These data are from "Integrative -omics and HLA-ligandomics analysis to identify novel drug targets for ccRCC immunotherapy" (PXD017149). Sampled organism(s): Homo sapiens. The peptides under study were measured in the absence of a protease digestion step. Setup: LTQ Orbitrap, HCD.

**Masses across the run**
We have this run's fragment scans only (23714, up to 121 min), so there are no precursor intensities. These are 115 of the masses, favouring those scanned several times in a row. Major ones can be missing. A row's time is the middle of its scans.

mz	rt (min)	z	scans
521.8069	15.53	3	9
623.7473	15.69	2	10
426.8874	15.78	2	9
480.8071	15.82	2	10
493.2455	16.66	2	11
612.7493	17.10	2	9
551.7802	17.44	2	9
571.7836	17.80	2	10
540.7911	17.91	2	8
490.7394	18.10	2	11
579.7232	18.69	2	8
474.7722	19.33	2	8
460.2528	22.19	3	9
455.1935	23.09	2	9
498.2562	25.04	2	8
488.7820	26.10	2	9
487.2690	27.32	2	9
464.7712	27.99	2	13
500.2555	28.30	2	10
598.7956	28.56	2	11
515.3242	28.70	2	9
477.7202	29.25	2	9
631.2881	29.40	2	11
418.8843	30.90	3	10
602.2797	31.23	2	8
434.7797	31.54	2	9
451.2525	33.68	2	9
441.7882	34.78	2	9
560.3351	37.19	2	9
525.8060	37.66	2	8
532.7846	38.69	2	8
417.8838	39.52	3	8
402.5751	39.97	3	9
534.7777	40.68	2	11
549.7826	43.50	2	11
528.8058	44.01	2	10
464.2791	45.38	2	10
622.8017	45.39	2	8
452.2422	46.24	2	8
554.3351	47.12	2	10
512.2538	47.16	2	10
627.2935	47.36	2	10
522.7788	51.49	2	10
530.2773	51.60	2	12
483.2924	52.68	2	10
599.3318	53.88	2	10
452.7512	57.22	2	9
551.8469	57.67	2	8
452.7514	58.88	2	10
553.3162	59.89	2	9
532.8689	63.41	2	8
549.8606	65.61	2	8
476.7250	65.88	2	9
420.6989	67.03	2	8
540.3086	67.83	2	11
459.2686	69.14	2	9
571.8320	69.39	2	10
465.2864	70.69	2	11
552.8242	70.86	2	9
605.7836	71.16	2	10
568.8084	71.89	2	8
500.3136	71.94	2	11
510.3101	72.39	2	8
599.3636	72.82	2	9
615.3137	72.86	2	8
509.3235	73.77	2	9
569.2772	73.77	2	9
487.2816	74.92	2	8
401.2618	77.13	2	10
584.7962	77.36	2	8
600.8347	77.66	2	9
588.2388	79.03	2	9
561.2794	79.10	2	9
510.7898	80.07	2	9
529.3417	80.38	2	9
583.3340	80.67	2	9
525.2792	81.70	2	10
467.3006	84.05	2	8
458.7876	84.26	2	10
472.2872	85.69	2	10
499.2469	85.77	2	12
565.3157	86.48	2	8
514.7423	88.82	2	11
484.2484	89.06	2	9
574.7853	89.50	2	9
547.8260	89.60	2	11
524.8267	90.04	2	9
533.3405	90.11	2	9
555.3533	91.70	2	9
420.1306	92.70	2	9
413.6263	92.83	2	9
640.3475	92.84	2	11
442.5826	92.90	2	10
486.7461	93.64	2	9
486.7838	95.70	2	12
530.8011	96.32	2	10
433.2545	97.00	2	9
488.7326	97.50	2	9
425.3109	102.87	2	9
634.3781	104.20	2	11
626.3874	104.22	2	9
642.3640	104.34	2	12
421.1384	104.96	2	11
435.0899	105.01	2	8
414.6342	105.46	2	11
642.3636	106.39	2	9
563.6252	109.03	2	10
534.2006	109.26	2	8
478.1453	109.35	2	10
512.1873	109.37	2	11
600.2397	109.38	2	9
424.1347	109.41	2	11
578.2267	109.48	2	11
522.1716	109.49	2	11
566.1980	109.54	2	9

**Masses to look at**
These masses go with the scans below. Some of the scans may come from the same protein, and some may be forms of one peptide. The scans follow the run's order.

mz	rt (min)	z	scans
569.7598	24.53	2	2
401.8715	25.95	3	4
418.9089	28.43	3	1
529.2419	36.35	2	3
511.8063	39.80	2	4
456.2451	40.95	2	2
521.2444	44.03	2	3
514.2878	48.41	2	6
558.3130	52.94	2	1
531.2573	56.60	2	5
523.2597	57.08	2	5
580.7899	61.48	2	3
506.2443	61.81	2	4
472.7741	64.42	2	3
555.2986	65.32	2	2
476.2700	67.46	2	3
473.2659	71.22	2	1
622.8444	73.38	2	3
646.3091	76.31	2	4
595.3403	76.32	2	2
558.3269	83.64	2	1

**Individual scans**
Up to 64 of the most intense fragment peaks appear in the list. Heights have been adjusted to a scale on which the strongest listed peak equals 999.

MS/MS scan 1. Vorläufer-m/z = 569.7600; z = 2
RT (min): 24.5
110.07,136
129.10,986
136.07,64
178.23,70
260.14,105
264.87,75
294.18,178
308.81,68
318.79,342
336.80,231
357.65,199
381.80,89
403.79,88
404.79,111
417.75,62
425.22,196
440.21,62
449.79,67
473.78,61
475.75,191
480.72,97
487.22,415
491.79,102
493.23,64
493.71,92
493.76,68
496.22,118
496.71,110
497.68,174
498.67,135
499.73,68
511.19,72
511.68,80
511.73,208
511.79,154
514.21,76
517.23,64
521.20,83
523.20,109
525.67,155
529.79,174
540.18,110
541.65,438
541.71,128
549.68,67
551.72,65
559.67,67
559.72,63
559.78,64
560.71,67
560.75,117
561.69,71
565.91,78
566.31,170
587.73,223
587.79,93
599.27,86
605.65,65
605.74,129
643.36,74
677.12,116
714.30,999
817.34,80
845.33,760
Fragment annotation: 294.18: y2+, 425.22: y3+, 599.27: b5+, 714.30: b6+, 357.65: b6++, 845.33: b7+, 487.22: b8++, 817.34: a7+, 560.75: precursor-H2O++, 110.07: H immonium
Ranking:
1. SRHSMDMKF (prob. 99%)
Protein: Endothelial PAS domain-containing protein 1 (EPAS1, Q99814)

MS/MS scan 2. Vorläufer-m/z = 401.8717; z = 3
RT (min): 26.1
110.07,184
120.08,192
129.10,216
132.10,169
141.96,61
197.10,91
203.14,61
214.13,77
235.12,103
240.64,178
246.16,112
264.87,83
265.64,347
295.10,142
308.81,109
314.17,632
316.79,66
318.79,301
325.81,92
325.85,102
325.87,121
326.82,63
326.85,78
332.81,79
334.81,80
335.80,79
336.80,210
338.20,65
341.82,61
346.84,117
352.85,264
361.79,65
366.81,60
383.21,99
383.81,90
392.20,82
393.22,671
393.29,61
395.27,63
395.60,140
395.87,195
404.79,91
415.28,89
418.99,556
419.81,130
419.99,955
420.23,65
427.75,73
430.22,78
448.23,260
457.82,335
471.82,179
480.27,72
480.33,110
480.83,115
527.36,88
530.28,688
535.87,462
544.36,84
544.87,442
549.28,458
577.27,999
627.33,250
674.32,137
Fragment annotation: 393.22: y3+, 530.28: y4+, 265.64: y4++, 627.33: y5+, 314.17: y5++, 214.13: b2+, 448.23: b4+, 577.27: b5+, 674.32: b6+, 197.10: b2-NH3+, 430.22: b4-H2O+, 420.23: a4+, 549.28: a5+, 395.87: precursor-H2O+++, 110.07: H immonium, 120.08: F immonium
Ranking:
1. GRFSEPHARF (prob. 99%)
Protein: cAMP-dependent protein kinase catalytic subunit alpha (PRKACA, P17612) (or a close relative)

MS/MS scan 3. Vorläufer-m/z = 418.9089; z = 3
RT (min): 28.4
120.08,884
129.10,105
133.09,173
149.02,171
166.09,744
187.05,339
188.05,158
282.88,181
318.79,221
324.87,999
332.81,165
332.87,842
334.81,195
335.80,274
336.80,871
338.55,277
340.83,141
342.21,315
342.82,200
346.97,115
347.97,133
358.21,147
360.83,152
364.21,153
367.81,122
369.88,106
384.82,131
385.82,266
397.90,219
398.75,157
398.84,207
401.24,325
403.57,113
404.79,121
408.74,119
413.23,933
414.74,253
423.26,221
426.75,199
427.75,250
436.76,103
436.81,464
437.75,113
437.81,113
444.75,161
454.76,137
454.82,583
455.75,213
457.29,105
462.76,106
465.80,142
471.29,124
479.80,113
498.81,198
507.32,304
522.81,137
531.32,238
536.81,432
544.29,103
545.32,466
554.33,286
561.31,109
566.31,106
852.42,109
Fragment annotation: 166.09: y1+, 566.31: y4+, 561.31: b4+, 423.26: b6++, 479.80: b7++, 545.32: b8++, 544.29: b4-NH3+, 414.74: b6-NH3++, 471.29: b7-NH3++, 536.81: b8-NH3++, 413.23: precursor-NH3+++, 120.08: F immonium
Ranking:
1. KRFEKRLMF (prob. 99%)
Protein: FAST kinase domain-containing protein 2, mitochondrial (FASTKD2, Q9NYY8)

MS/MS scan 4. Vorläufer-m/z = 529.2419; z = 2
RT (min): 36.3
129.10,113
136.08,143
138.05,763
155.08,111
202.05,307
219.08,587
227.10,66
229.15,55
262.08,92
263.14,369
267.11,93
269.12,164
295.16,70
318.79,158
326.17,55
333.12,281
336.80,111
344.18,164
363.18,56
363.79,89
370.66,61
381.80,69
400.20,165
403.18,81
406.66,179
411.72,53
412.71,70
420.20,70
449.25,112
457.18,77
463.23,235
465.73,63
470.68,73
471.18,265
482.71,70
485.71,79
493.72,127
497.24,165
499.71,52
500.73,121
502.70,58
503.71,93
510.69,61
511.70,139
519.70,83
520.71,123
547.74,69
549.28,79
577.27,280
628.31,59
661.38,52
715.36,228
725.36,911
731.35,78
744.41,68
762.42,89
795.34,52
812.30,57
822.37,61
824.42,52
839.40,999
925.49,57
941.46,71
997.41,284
Fragment annotation: 263.14: y2+, 400.20: y3+, 628.31: y5+, 725.36: y6+, 363.18: y6++, 839.40: y7+, 420.20: y7++, 493.72: y8++, 219.08: b2+, 333.12: b3+, 795.34: b7+, 822.37: y7-NH3+, 155.08: b2-CH4SO+, 269.12: b3-CH4SO+, 731.35: b7-CH4SO+, 497.24: precursor-CH4SO++, 326.17: internal PVE, 463.23: internal PVEH
Ranking:
1. AM(ox)NPVEHPF (prob. 99%)
Protein: Large ribosomal subunit protein uL2 (RPL8, P62917)

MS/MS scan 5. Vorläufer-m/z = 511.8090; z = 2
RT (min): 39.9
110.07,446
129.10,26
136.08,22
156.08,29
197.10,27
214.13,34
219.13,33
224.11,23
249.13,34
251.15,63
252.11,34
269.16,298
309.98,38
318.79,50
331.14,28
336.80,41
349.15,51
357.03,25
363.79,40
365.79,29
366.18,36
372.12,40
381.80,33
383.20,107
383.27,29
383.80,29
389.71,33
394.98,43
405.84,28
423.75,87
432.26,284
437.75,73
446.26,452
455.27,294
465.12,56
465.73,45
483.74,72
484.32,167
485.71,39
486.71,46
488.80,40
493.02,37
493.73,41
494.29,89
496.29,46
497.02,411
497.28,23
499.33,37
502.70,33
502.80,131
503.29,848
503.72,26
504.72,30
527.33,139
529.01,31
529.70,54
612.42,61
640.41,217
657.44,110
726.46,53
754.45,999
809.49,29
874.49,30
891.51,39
Fragment annotation: 269.16: y2+, 383.20: y3+, 496.29: y4+, 809.49: y7+, 214.13: b2+, 527.33: b5+, 640.41: b6+, 754.45: b7+, 891.51: b8+, 446.26: b8++, 251.15: y2-H2O+, 366.18: y3-NH3+, 197.10: b2-NH3+, 874.49: b8-NH3+, 437.75: b8-NH3++, 499.33: a5+, 612.42: a6+, 726.46: a7+, 502.80: precursor-H2O++, 503.29: precursor-NH3++, 224.11: internal NH-CO, 252.11: internal NH, 110.07: H immonium
Ranking:
1. GRSLIINHL (prob. 95%)
Protein: Tetratricopeptide repeat protein 12 (TTC12, Q9H892)

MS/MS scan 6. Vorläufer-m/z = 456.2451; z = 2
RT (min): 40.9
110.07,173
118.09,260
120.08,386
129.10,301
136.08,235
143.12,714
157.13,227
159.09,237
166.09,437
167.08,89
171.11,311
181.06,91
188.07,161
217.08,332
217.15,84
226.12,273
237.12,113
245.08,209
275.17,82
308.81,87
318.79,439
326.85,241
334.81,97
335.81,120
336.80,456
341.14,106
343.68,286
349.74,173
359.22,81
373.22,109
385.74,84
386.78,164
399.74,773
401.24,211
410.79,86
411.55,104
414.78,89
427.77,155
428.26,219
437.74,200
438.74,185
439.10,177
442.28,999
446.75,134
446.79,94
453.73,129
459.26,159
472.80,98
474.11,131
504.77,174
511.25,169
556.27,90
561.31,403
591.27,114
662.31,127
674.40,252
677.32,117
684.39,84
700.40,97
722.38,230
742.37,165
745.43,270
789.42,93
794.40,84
Fragment annotation: 118.09: y1+, 217.15: y2+, 401.24: y4+, 171.11: b2+, 511.25: b5+, 794.40: b8+, 591.27: b6-NH3+, 677.32: b7-H2O+, 143.12: a2+
Ranking:
1. AVDPQPSVV (prob. 98%)
Protein: Perilipin-2 (PLIN2, Q99541)

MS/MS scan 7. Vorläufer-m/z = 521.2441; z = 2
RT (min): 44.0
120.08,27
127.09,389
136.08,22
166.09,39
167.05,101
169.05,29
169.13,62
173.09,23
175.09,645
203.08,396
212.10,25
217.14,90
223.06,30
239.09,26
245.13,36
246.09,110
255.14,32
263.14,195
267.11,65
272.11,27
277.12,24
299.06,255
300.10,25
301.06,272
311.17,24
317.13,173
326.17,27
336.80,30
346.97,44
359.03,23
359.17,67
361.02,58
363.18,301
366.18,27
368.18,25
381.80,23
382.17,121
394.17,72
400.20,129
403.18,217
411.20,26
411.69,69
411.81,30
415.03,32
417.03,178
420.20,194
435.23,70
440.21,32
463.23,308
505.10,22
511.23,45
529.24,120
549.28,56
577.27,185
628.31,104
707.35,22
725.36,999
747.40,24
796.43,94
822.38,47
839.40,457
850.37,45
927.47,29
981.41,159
Relative to scan 4, the neutral mass is about 16.00 Da lighter. Recurring here: scan 4's y2+, y3+, y5+, y6+, y6++, y7+ and y7++. Moved by the same mass: scan 4's b2+ to 203.08, b3+ to 317.13.
Fragment annotation: 166.09: y1+, 263.14: y2+, 400.20: y3+, 529.24: y4+, 628.31: y5+, 725.36: y6+, 363.18: y6++, 839.40: y7+, 420.20: y7++, 203.08: b2+, 317.13: b3+, 511.23: y4-H2O+, 707.35: y6-H2O+, 822.38: y7-NH3+, 411.20: y7-H2O++, 411.69: y7-NH3++, 300.10: b3-NH3+, 175.09: a2+, 212.10: internal NP, 246.09: internal MN, 267.11: internal EH, 311.17: internal NPV, 326.17: internal PVE, 366.18: internal VEH, 440.21: internal NPVE, 463.23: internal PVEH, 120.08: F immonium
Ranking:
1. AMNPVEHPF (prob. 99%)
Protein: Large ribosomal subunit protein uL2 (RPL8, P62917)

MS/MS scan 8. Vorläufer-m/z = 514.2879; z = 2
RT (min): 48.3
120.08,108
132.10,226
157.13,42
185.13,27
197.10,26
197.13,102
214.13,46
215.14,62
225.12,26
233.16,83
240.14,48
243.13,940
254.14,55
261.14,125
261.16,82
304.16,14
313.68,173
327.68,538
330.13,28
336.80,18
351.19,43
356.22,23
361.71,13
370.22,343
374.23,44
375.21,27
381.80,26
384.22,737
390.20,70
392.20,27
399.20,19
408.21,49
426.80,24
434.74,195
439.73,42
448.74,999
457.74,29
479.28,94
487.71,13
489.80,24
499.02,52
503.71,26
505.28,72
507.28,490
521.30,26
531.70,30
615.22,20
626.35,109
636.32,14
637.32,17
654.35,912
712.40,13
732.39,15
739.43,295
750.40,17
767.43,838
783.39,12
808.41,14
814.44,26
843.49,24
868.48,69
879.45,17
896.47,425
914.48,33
Fragment annotation: 132.10: y1+, 261.14: y2+, 374.23: y3+, 521.30: y4+, 814.44: y7+, 214.13: b2+, 351.19: b3+, 408.21: b4+, 507.28: b5+, 254.14: b5++, 654.35: b6+, 327.68: b6++, 767.43: b7+, 384.22: b7++, 896.47: b8+, 448.74: b8++, 243.13: y2-H2O+, 356.22: y3-H2O+, 197.10: b2-NH3+, 390.20: b4-H2O+, 637.32: b6-NH3+, 750.40: b7-NH3+, 375.21: b7-H2O++, 879.45: b8-NH3+, 439.73: b8-H2O++, 479.28: a5+, 626.35: a6+, 739.43: a7+, 868.48: a8+, 505.28: precursor-H2O++, 233.16: internal FL-CO, 261.16: internal FL, 304.16: internal GVF, 120.08: F immonium
Ranking:
1. GRHGVFLEL (prob. 99%)
Protein: 26S proteasome non-ATPase regulatory subunit 2 (PSMD2, Q13200)

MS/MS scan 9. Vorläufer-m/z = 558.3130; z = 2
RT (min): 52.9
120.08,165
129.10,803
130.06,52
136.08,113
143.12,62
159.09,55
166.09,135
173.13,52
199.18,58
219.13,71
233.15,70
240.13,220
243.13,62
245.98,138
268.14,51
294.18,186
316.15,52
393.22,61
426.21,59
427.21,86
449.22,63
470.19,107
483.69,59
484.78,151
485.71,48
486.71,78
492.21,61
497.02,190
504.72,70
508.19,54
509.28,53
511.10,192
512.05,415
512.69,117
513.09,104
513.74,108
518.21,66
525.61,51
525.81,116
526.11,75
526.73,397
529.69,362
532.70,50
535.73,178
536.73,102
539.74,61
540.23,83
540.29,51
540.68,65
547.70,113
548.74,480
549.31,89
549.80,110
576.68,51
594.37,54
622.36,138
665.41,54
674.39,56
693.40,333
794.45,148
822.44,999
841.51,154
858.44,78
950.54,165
Fragment annotation: 166.09: y1+, 294.18: y2+, 268.14: b2+, 509.28: b4+, 622.36: b5+, 693.40: b6+, 822.44: b7+, 950.54: b8+, 594.37: a5+, 665.41: a6+, 794.45: a7+, 549.31: precursor-H2O++, 549.80: precursor-NH3++, 120.08: F immonium
Ranking:
1. (pyro)-QRIQLAEKF (prob. 99%)
Protein: Cap-specific mRNA (nucleoside-2'-O-)-methyltransferase 1 (CMTR1, Q8N1G2)

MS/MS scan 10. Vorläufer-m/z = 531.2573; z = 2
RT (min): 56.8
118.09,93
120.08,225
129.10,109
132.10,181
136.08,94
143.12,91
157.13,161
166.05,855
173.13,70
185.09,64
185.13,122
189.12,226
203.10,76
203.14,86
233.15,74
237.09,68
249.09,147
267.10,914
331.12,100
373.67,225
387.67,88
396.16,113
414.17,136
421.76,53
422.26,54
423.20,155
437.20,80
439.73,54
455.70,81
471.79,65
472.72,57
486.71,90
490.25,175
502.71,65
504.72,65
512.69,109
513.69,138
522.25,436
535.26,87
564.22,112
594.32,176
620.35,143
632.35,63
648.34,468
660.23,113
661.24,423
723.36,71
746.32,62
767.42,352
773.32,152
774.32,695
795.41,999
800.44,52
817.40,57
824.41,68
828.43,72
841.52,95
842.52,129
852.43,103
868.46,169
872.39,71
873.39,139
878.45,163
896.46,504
Fragment annotation: 166.05: y1+, 267.10: y2+, 414.17: y3+, 535.26: b5+, 648.34: b6+, 795.41: b7+, 896.46: b8+, 203.10: y2-CH4SO+, 249.09: y2-H2O+, 396.16: y3-H2O+, 878.45: b8-H2O+, 439.73: b8-H2O++, 620.35: a6+, 767.42: a7+, 868.46: a8+, 522.25: precursor-H2O++, 120.08: F immonium, 136.08: Y immonium
Ranking:
1. GRYGTLFTM(ox) (prob. 99%)
Protein: Transforming growth factor-beta-induced protein ig-h3 (TGFBI, Q15582)

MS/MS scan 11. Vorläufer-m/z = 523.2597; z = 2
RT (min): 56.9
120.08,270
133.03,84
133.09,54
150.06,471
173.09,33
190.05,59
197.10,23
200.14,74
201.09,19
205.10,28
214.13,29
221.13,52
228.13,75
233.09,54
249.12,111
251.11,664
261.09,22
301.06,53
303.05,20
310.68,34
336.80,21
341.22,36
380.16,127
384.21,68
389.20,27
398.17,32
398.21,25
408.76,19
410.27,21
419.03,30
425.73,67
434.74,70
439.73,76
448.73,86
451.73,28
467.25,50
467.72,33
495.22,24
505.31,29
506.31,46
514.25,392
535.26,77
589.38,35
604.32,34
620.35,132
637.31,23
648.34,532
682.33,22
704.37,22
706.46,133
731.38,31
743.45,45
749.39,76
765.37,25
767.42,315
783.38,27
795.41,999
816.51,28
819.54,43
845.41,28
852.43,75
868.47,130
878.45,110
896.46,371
Compared with scan 10, this peptide measures about 16.00 Da lighter. Shared peaks include scan 10's b5+, b6+, b7+ and b8+. Shifted by that mass: that scan's y1+ to 150.06, y2+ to 251.11, y3+ to 398.17.
Fragment annotation: 150.06: y1+, 251.11: y2+, 398.17: y3+, 214.13: b2+, 535.26: b5+, 648.34: b6+, 795.41: b7+, 398.21: b7++, 896.46: b8+, 448.73: b8++, 233.09: y2-H2O+, 380.16: y3-H2O+, 197.10: b2-NH3+, 389.20: b7-H2O++, 878.45: b8-H2O+, 439.73: b8-H2O++, 620.35: a6+, 767.42: a7+, 868.47: a8+, 514.25: precursor-H2O++, 221.13: internal FT-CO, 249.12: internal FT, 120.08: F immonium
Ranking:
1. GRYGTLFTM (prob. 99%)
Protein: Transforming growth factor-beta-induced protein ig-h3 (TGFBI, Q15582)
Another precursor seems to contribute: NLLPKLHIV (2+), giving 228.13: b2+, 341.22: b3+, 706.46: y6+, 816.51: b7+, 819.54: y7+

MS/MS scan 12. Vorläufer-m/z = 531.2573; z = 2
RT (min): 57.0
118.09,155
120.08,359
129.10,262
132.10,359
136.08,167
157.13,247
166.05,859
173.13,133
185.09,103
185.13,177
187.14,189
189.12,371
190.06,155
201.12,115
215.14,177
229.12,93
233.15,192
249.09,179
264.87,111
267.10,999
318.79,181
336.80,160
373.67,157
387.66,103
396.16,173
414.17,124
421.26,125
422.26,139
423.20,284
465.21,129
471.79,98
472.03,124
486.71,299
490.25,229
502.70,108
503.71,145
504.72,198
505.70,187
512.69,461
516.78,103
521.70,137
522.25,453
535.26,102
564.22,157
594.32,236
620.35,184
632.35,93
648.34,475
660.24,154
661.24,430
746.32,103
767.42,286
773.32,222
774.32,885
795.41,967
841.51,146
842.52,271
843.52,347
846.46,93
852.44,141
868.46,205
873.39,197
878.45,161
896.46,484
Same precursor as scan 10 and at about the same time. Shared peaks include that scan's b5+, b6+, b7+, b8+, y1+, y2+ and y3+.
Fragment annotation: 166.05: y1+, 267.10: y2+, 414.17: y3+, 535.26: b5+, 648.34: b6+, 795.41: b7+, 896.46: b8+, 249.09: y2-H2O+, 396.16: y3-H2O+, 878.45: b8-H2O+, 620.35: a6+, 767.42: a7+, 868.46: a8+, 522.25: precursor-H2O++, 120.08: F immonium, 136.08: Y immonium
Ranking:
1. GRYGTLFTM(ox) (prob. 98%)
Protein: Transforming growth factor-beta-induced protein ig-h3 (TGFBI, Q15582)

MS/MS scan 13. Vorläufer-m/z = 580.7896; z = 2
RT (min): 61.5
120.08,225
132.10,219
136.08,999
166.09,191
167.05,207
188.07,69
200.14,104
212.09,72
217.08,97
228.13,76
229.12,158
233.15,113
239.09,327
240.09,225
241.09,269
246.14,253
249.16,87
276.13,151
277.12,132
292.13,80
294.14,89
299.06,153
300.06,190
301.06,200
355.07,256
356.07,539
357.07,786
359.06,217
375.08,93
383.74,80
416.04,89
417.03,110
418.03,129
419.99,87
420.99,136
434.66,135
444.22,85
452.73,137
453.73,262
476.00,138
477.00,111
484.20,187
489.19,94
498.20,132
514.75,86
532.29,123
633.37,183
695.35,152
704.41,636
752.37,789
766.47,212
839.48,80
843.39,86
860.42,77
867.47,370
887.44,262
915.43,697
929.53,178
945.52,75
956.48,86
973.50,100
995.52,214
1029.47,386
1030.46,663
Fragment annotation: 132.10: y1+, 246.14: y2+, 532.29: b4+, 695.35: b5+, 752.37: b6+, 915.43: b7+, 1029.47: b8+, 228.13: y2-H2O+, 229.12: y2-NH3+, 1030.46: y8-NH3+, 887.44: a7+, 498.20: internal YGYN, 120.08: F immonium, 136.08: Y immonium
Ranking:
1. IRFDYGYNL (prob. 99%)
Protein: GPI-specific phospholipase A2-like PGAP3 (PGAP3, Q96FM1)

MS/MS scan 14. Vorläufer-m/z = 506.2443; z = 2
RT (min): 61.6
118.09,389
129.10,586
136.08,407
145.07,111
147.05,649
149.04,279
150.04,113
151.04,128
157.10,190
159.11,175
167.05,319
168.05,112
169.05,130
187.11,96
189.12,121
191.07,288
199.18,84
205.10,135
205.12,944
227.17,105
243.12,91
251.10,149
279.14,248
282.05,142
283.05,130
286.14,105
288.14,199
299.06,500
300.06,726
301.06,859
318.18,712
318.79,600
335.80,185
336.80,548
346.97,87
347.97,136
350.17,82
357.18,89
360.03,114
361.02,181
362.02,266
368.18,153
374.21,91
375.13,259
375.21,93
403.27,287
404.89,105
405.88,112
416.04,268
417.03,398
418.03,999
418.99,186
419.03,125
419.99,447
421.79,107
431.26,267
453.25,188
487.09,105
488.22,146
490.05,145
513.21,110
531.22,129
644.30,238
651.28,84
Fragment annotation: 118.09: y1+, 205.12: y2+, 368.18: y3+, 157.10: b2+, 288.14: b3+, 531.22: b6+, 644.30: b7+, 187.11: y2-H2O+, 350.17: y3-H2O+, 513.21: b6-H2O+, 129.10: a2+, 286.14: internal GDI, 357.18: internal AGDI, 375.13: internal MAGD, 136.08: Y immonium
Ranking:
1. GVMAGDIYSV (prob. 99%)
Protein: Perilipin-2 (PLIN2, Q99541)

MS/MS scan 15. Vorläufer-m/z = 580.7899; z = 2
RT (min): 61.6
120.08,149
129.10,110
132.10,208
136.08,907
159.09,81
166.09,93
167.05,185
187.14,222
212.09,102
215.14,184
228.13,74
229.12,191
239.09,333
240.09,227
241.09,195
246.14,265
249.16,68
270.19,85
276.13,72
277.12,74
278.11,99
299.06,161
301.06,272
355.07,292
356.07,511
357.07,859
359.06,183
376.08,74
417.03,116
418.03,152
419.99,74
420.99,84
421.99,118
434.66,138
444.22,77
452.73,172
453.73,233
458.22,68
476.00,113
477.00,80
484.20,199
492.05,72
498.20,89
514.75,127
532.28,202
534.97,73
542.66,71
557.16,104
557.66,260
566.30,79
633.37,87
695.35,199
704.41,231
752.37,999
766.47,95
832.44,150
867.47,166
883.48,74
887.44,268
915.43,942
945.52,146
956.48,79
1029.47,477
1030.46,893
Same precursor as scan 13 and at about the same time. The peaks in common include scan 13's b4+, b5+, b6+, b7+, b8+, y1+ and y2+.
Fragment annotation: 132.10: y1+, 246.14: y2+, 270.19: b2+, 532.28: b4+, 695.35: b5+, 752.37: b6+, 915.43: b7+, 458.22: b7++, 1029.47: b8+, 228.13: y2-H2O+, 229.12: y2-NH3+, 1030.46: y8-NH3+, 887.44: a7+, 278.11: internal YN, 498.20: internal YGYN, 120.08: F immonium, 136.08: Y immonium
Ranking:
1. IRFDYGYNL (prob. 99%)
Protein: GPI-specific phospholipase A2-like PGAP3 (PGAP3, Q96FM1)

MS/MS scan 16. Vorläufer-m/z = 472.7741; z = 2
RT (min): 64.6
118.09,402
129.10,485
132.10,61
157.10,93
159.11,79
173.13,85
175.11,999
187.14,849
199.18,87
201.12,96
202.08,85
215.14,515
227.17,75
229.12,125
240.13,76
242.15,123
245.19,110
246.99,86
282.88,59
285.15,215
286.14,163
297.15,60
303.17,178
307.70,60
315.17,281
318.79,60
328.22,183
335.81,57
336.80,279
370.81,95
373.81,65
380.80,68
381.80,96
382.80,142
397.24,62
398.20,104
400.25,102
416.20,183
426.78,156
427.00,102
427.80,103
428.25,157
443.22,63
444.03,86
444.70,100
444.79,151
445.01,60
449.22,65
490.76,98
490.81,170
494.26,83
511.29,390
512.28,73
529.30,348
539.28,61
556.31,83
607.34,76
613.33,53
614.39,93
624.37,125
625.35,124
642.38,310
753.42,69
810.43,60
Fragment annotation: 118.09: y1+, 175.11: y2+, 303.17: y3+, 215.14: b2+, 328.22: b3+, 529.30: b5+, 642.38: b6+, 157.10: y2-H2O+, 285.15: y3-H2O+, 286.14: y3-NH3+, 397.24: b4-H2O+, 511.29: b5-H2O+, 624.37: b6-H2O+, 625.35: b6-NH3+, 753.42: b7-NH3+, 810.43: b8-NH3+, 187.14: a2+, 614.39: a6+, 173.13: internal LS-CO, 199.18: internal LL-CO, 201.12: internal LS, 202.08: internal SN, 227.17: internal LL, 242.15: internal IQ, 297.15: internal LSN-H2O, 315.17: internal LSN, 428.25: internal LLSN, 443.22: internal SNIQ
Ranking:
1. TLLSNIQGV (prob. 95%)
Protein: Perilipin-2 (PLIN2, Q99541)

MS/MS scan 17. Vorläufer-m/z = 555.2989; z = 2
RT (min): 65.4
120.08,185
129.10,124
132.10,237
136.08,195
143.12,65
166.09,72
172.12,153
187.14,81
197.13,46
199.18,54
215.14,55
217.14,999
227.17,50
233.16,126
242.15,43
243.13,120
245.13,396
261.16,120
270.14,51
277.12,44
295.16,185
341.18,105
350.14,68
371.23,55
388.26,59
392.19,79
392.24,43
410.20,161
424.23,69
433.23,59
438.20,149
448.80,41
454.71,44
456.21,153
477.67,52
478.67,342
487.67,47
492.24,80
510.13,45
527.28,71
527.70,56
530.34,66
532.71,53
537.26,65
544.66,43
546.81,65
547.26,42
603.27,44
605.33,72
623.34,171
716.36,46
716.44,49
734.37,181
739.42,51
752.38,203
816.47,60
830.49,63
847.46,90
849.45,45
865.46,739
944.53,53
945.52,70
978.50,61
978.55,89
Fragment annotation: 132.10: y1+, 623.34: y5+, 752.38: y6+, 865.46: y7+, 433.23: y7++, 978.55: y8+, 245.13: b2+, 849.45: b7+, 978.50: b8+, 243.13: y2-H2O+, 605.33: y5-H2O+, 734.37: y6-H2O+, 847.46: y7-H2O+, 424.23: y7-H2O++, 217.14: a2+, 199.18: internal LL-CO, 227.17: internal LL, 277.12: internal FE, 371.23: internal LEK, 492.24: internal EKSF, 120.08: F immonium
Ranking:
1. MLLEKSFEL (prob. 99%)
Protein: Unconventional myosin-Vc (MYO5C, Q9NQX4)

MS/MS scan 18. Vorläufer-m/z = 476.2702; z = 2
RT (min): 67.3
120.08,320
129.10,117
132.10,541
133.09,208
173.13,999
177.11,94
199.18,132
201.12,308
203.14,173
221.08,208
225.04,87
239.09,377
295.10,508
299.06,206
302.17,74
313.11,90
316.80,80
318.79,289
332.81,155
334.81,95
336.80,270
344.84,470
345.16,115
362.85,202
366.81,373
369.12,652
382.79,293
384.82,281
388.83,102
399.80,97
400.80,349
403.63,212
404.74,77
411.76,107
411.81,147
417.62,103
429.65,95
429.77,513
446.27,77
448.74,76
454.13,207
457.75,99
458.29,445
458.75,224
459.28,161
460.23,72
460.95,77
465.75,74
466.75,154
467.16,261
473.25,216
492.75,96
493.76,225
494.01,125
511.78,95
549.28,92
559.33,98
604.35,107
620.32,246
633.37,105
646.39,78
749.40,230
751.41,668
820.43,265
Fragment annotation: 132.10: y1+, 203.14: y2+, 604.35: y6+, 751.41: y7+, 201.12: b2+, 646.39: b6+, 749.40: b7+, 820.43: b8+, 173.13: a2+, 345.16: internal GICA, 446.27: internal LFKG, 120.08: F immonium
Ranking:
1. SLFKGICAL (prob. 99%)
Protein: Plexin-B2 (PLXNB2, O15031)

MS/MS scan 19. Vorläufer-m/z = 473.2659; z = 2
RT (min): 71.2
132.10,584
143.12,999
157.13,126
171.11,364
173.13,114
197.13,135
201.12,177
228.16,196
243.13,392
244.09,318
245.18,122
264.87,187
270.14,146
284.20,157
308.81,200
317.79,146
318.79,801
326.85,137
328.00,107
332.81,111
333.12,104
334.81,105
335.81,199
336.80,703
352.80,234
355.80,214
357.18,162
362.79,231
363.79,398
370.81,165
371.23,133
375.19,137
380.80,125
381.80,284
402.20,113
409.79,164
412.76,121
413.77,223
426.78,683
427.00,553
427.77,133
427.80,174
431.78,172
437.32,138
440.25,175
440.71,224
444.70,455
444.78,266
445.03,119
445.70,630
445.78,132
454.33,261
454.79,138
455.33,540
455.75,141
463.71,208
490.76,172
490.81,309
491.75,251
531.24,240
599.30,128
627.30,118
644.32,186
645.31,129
Fragment annotation: 132.10: y1+, 375.19: y3+, 171.11: b2+, 284.20: b3+, 371.23: b4+, 243.13: y2-H2O+, 357.18: y3-H2O+, 644.32: y6-H2O+, 645.31: y6-NH3+, 440.25: b5-H2O+, 143.12: a2+, 402.20: internal SSLN
Ranking:
1. GLISSLNEI (prob. 99%)
Protein: Solute carrier organic anion transporter family member 2A1 (SLCO2A1, Q92959)

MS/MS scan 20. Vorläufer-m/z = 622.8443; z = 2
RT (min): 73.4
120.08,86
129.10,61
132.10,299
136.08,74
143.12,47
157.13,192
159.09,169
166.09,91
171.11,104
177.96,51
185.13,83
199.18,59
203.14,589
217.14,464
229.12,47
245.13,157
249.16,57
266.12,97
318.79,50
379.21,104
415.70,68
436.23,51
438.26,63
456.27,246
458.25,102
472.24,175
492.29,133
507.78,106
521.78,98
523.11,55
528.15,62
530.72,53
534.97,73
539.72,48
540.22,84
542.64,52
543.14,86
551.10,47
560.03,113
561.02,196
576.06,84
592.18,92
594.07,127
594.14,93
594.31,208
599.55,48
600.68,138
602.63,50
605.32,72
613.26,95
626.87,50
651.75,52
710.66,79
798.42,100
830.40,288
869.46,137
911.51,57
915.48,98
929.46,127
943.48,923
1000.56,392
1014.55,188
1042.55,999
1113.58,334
Fragment annotation: 132.10: y1+, 203.14: y2+, 1000.56: y9+, 245.13: b2+, 830.40: b7+, 415.70: b7++, 943.48: b8+, 472.24: b8++, 1042.55: b9+, 521.78: b9++, 1113.58: b10+, 185.13: y2-H2O+, 217.14: a2+, 915.48: a8+, 1014.55: a9+, 143.12: internal VA-CO, 171.11: internal VA, 159.09: W immonium
Ranking:
1. MIWDRGALVAI (prob. 99%)
Protein: Thiopurine S-methyltransferase (TPMT, P51580)

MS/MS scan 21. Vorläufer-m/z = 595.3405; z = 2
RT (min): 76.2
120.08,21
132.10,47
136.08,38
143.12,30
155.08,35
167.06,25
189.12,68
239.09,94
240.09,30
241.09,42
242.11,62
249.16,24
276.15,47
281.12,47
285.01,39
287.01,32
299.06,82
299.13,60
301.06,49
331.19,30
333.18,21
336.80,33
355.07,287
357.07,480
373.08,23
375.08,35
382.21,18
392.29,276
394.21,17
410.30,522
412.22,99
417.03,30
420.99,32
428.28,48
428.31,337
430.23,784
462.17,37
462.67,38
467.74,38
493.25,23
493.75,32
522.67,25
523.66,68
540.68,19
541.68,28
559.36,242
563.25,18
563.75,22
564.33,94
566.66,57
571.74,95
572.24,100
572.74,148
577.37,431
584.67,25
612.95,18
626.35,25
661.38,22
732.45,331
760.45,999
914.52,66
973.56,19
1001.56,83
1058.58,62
Fragment annotation: 132.10: y1+, 189.12: y2+, 276.15: y3+, 333.18: y4+, 430.23: y5+, 626.35: y7+, 564.33: b4+, 661.38: b5+, 331.19: b5++, 760.45: b6+, 914.52: b8+, 1001.56: b9+, 1058.58: b10+, 412.22: y5-H2O+, 732.45: a6+, 973.56: a9+, 242.11: internal PGS, 299.13: internal PGSG, 120.08: F immonium
Ranking:
1. FRLFPVPGSGL (prob. 99%)
Protein: Lysosome-associated membrane glycoprotein 2 (LAMP2, P13473)

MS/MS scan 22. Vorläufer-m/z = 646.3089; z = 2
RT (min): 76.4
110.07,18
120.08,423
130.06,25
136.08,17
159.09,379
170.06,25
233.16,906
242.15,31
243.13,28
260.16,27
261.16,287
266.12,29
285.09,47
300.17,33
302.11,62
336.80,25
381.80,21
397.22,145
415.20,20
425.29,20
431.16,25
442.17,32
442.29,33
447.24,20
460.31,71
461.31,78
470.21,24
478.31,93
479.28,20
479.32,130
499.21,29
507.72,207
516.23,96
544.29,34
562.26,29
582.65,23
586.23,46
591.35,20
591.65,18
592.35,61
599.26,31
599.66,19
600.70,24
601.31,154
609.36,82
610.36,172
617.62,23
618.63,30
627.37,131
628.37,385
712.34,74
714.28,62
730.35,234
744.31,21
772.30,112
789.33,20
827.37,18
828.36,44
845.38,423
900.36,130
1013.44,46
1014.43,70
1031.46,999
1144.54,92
Fragment annotation: 260.16: y2+, 397.22: y3+, 544.29: y4+, 601.31: y5+, 730.35: y6+, 845.38: y7+, 1031.46: y8+, 516.23: y8++, 1144.54: y9+, 261.16: b2+, 447.24: b3+, 562.26: b4+, 242.15: y2-H2O+, 243.13: y2-NH3+, 712.34: y6-H2O+, 827.37: y7-H2O+, 828.36: y7-NH3+, 1013.44: y8-H2O+, 1014.43: b8-H2O+, 233.16: a2+, 266.12: internal HQ, 300.17: internal LW, 302.11: internal WD, 415.20: internal LWD, 431.16: internal WDE, 470.21: internal GFHQ, 110.07: H immonium, 120.08: F immonium, 159.09: W immonium
Ranking:
1. FLWDEGFHQL (prob. 99%)
Protein: Mannosyl-oligosaccharide glucosidase (MOGS, Q13724)

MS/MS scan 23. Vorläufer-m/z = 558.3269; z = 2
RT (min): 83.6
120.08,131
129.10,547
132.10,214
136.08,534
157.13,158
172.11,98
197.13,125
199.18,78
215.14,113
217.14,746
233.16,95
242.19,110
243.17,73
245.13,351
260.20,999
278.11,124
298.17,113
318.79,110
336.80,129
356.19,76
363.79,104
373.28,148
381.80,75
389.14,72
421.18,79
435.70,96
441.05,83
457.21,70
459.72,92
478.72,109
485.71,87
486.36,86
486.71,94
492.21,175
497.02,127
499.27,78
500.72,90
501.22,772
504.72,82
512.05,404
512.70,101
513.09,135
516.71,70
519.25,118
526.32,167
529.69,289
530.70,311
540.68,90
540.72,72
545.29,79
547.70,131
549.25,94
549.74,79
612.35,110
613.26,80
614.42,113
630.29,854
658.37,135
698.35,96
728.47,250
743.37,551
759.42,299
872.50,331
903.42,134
Fragment annotation: 132.10: y1+, 260.20: y2+, 373.28: y3+, 486.36: y4+, 614.42: y5+, 728.47: y6+, 630.29: b5+, 743.37: b6+, 242.19: y2-H2O+, 243.17: y2-NH3+, 613.26: b5-NH3+, 197.13: a2+, 356.19: internal NQI, 519.25: internal LYNQ, 136.08: Y immonium
Ranking:
1. (pyro)-QLYNQIIKL (prob. 99%)
Protein: Signal recognition particle subunit SRP72 (SRP72, O76094)

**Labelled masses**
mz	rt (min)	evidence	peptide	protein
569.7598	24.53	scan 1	SRHSMDMKF	EPAS1
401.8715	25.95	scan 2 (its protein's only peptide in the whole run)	GRFSEPHARF	PRKACA (or a close relative) (rests on one peptide)
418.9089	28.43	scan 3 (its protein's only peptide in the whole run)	KRFEKRLMF	FASTKD2 (rests on one peptide)
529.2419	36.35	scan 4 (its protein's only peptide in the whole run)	AM(ox)NPVEHPF	RPL8 (rests on one peptide)
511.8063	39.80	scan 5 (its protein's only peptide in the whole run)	GRSLIINHL	TTC12 (rests on one peptide)
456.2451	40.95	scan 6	AVDPQPSVV	PLIN2
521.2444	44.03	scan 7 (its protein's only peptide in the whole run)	AMNPVEHPF	RPL8 (rests on one peptide)
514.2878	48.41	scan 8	GRHGVFLEL	PSMD2
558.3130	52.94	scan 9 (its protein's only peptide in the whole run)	(pyro)-QRIQLAEKF	CMTR1 (rests on one peptide)
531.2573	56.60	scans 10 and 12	GRYGTLFTM(ox)	TGFBI
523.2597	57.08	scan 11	GRYGTLFTM	TGFBI
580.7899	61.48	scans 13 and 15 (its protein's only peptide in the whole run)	IRFDYGYNL	PGAP3 (rests on one peptide)
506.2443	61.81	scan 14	GVMAGDIYSV	PLIN2
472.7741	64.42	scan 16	TLLSNIQGV	PLIN2
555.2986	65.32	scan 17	MLLEKSFEL	MYO5C
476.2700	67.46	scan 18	SLFKGICAL	PLXNB2
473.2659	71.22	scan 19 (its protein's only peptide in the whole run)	GLISSLNEI	SLCO2A1 (rests on one peptide)
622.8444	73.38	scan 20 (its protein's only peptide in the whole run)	MIWDRGALVAI	TPMT (rests on one peptide)
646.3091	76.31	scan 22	FLWDEGFHQL	MOGS
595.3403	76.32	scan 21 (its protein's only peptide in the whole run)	FRLFPVPGSGL	LAMP2 (rests on one peptide)
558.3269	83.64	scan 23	(pyro)-QLYNQIIKL	SRP72

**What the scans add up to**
- Scans 6, 14 and 16: 3 peptides of Perilipin-2 (PLIN2, Q99541). These scans cover residues 5-13, 327-335 and 347-356 of its 437 residues.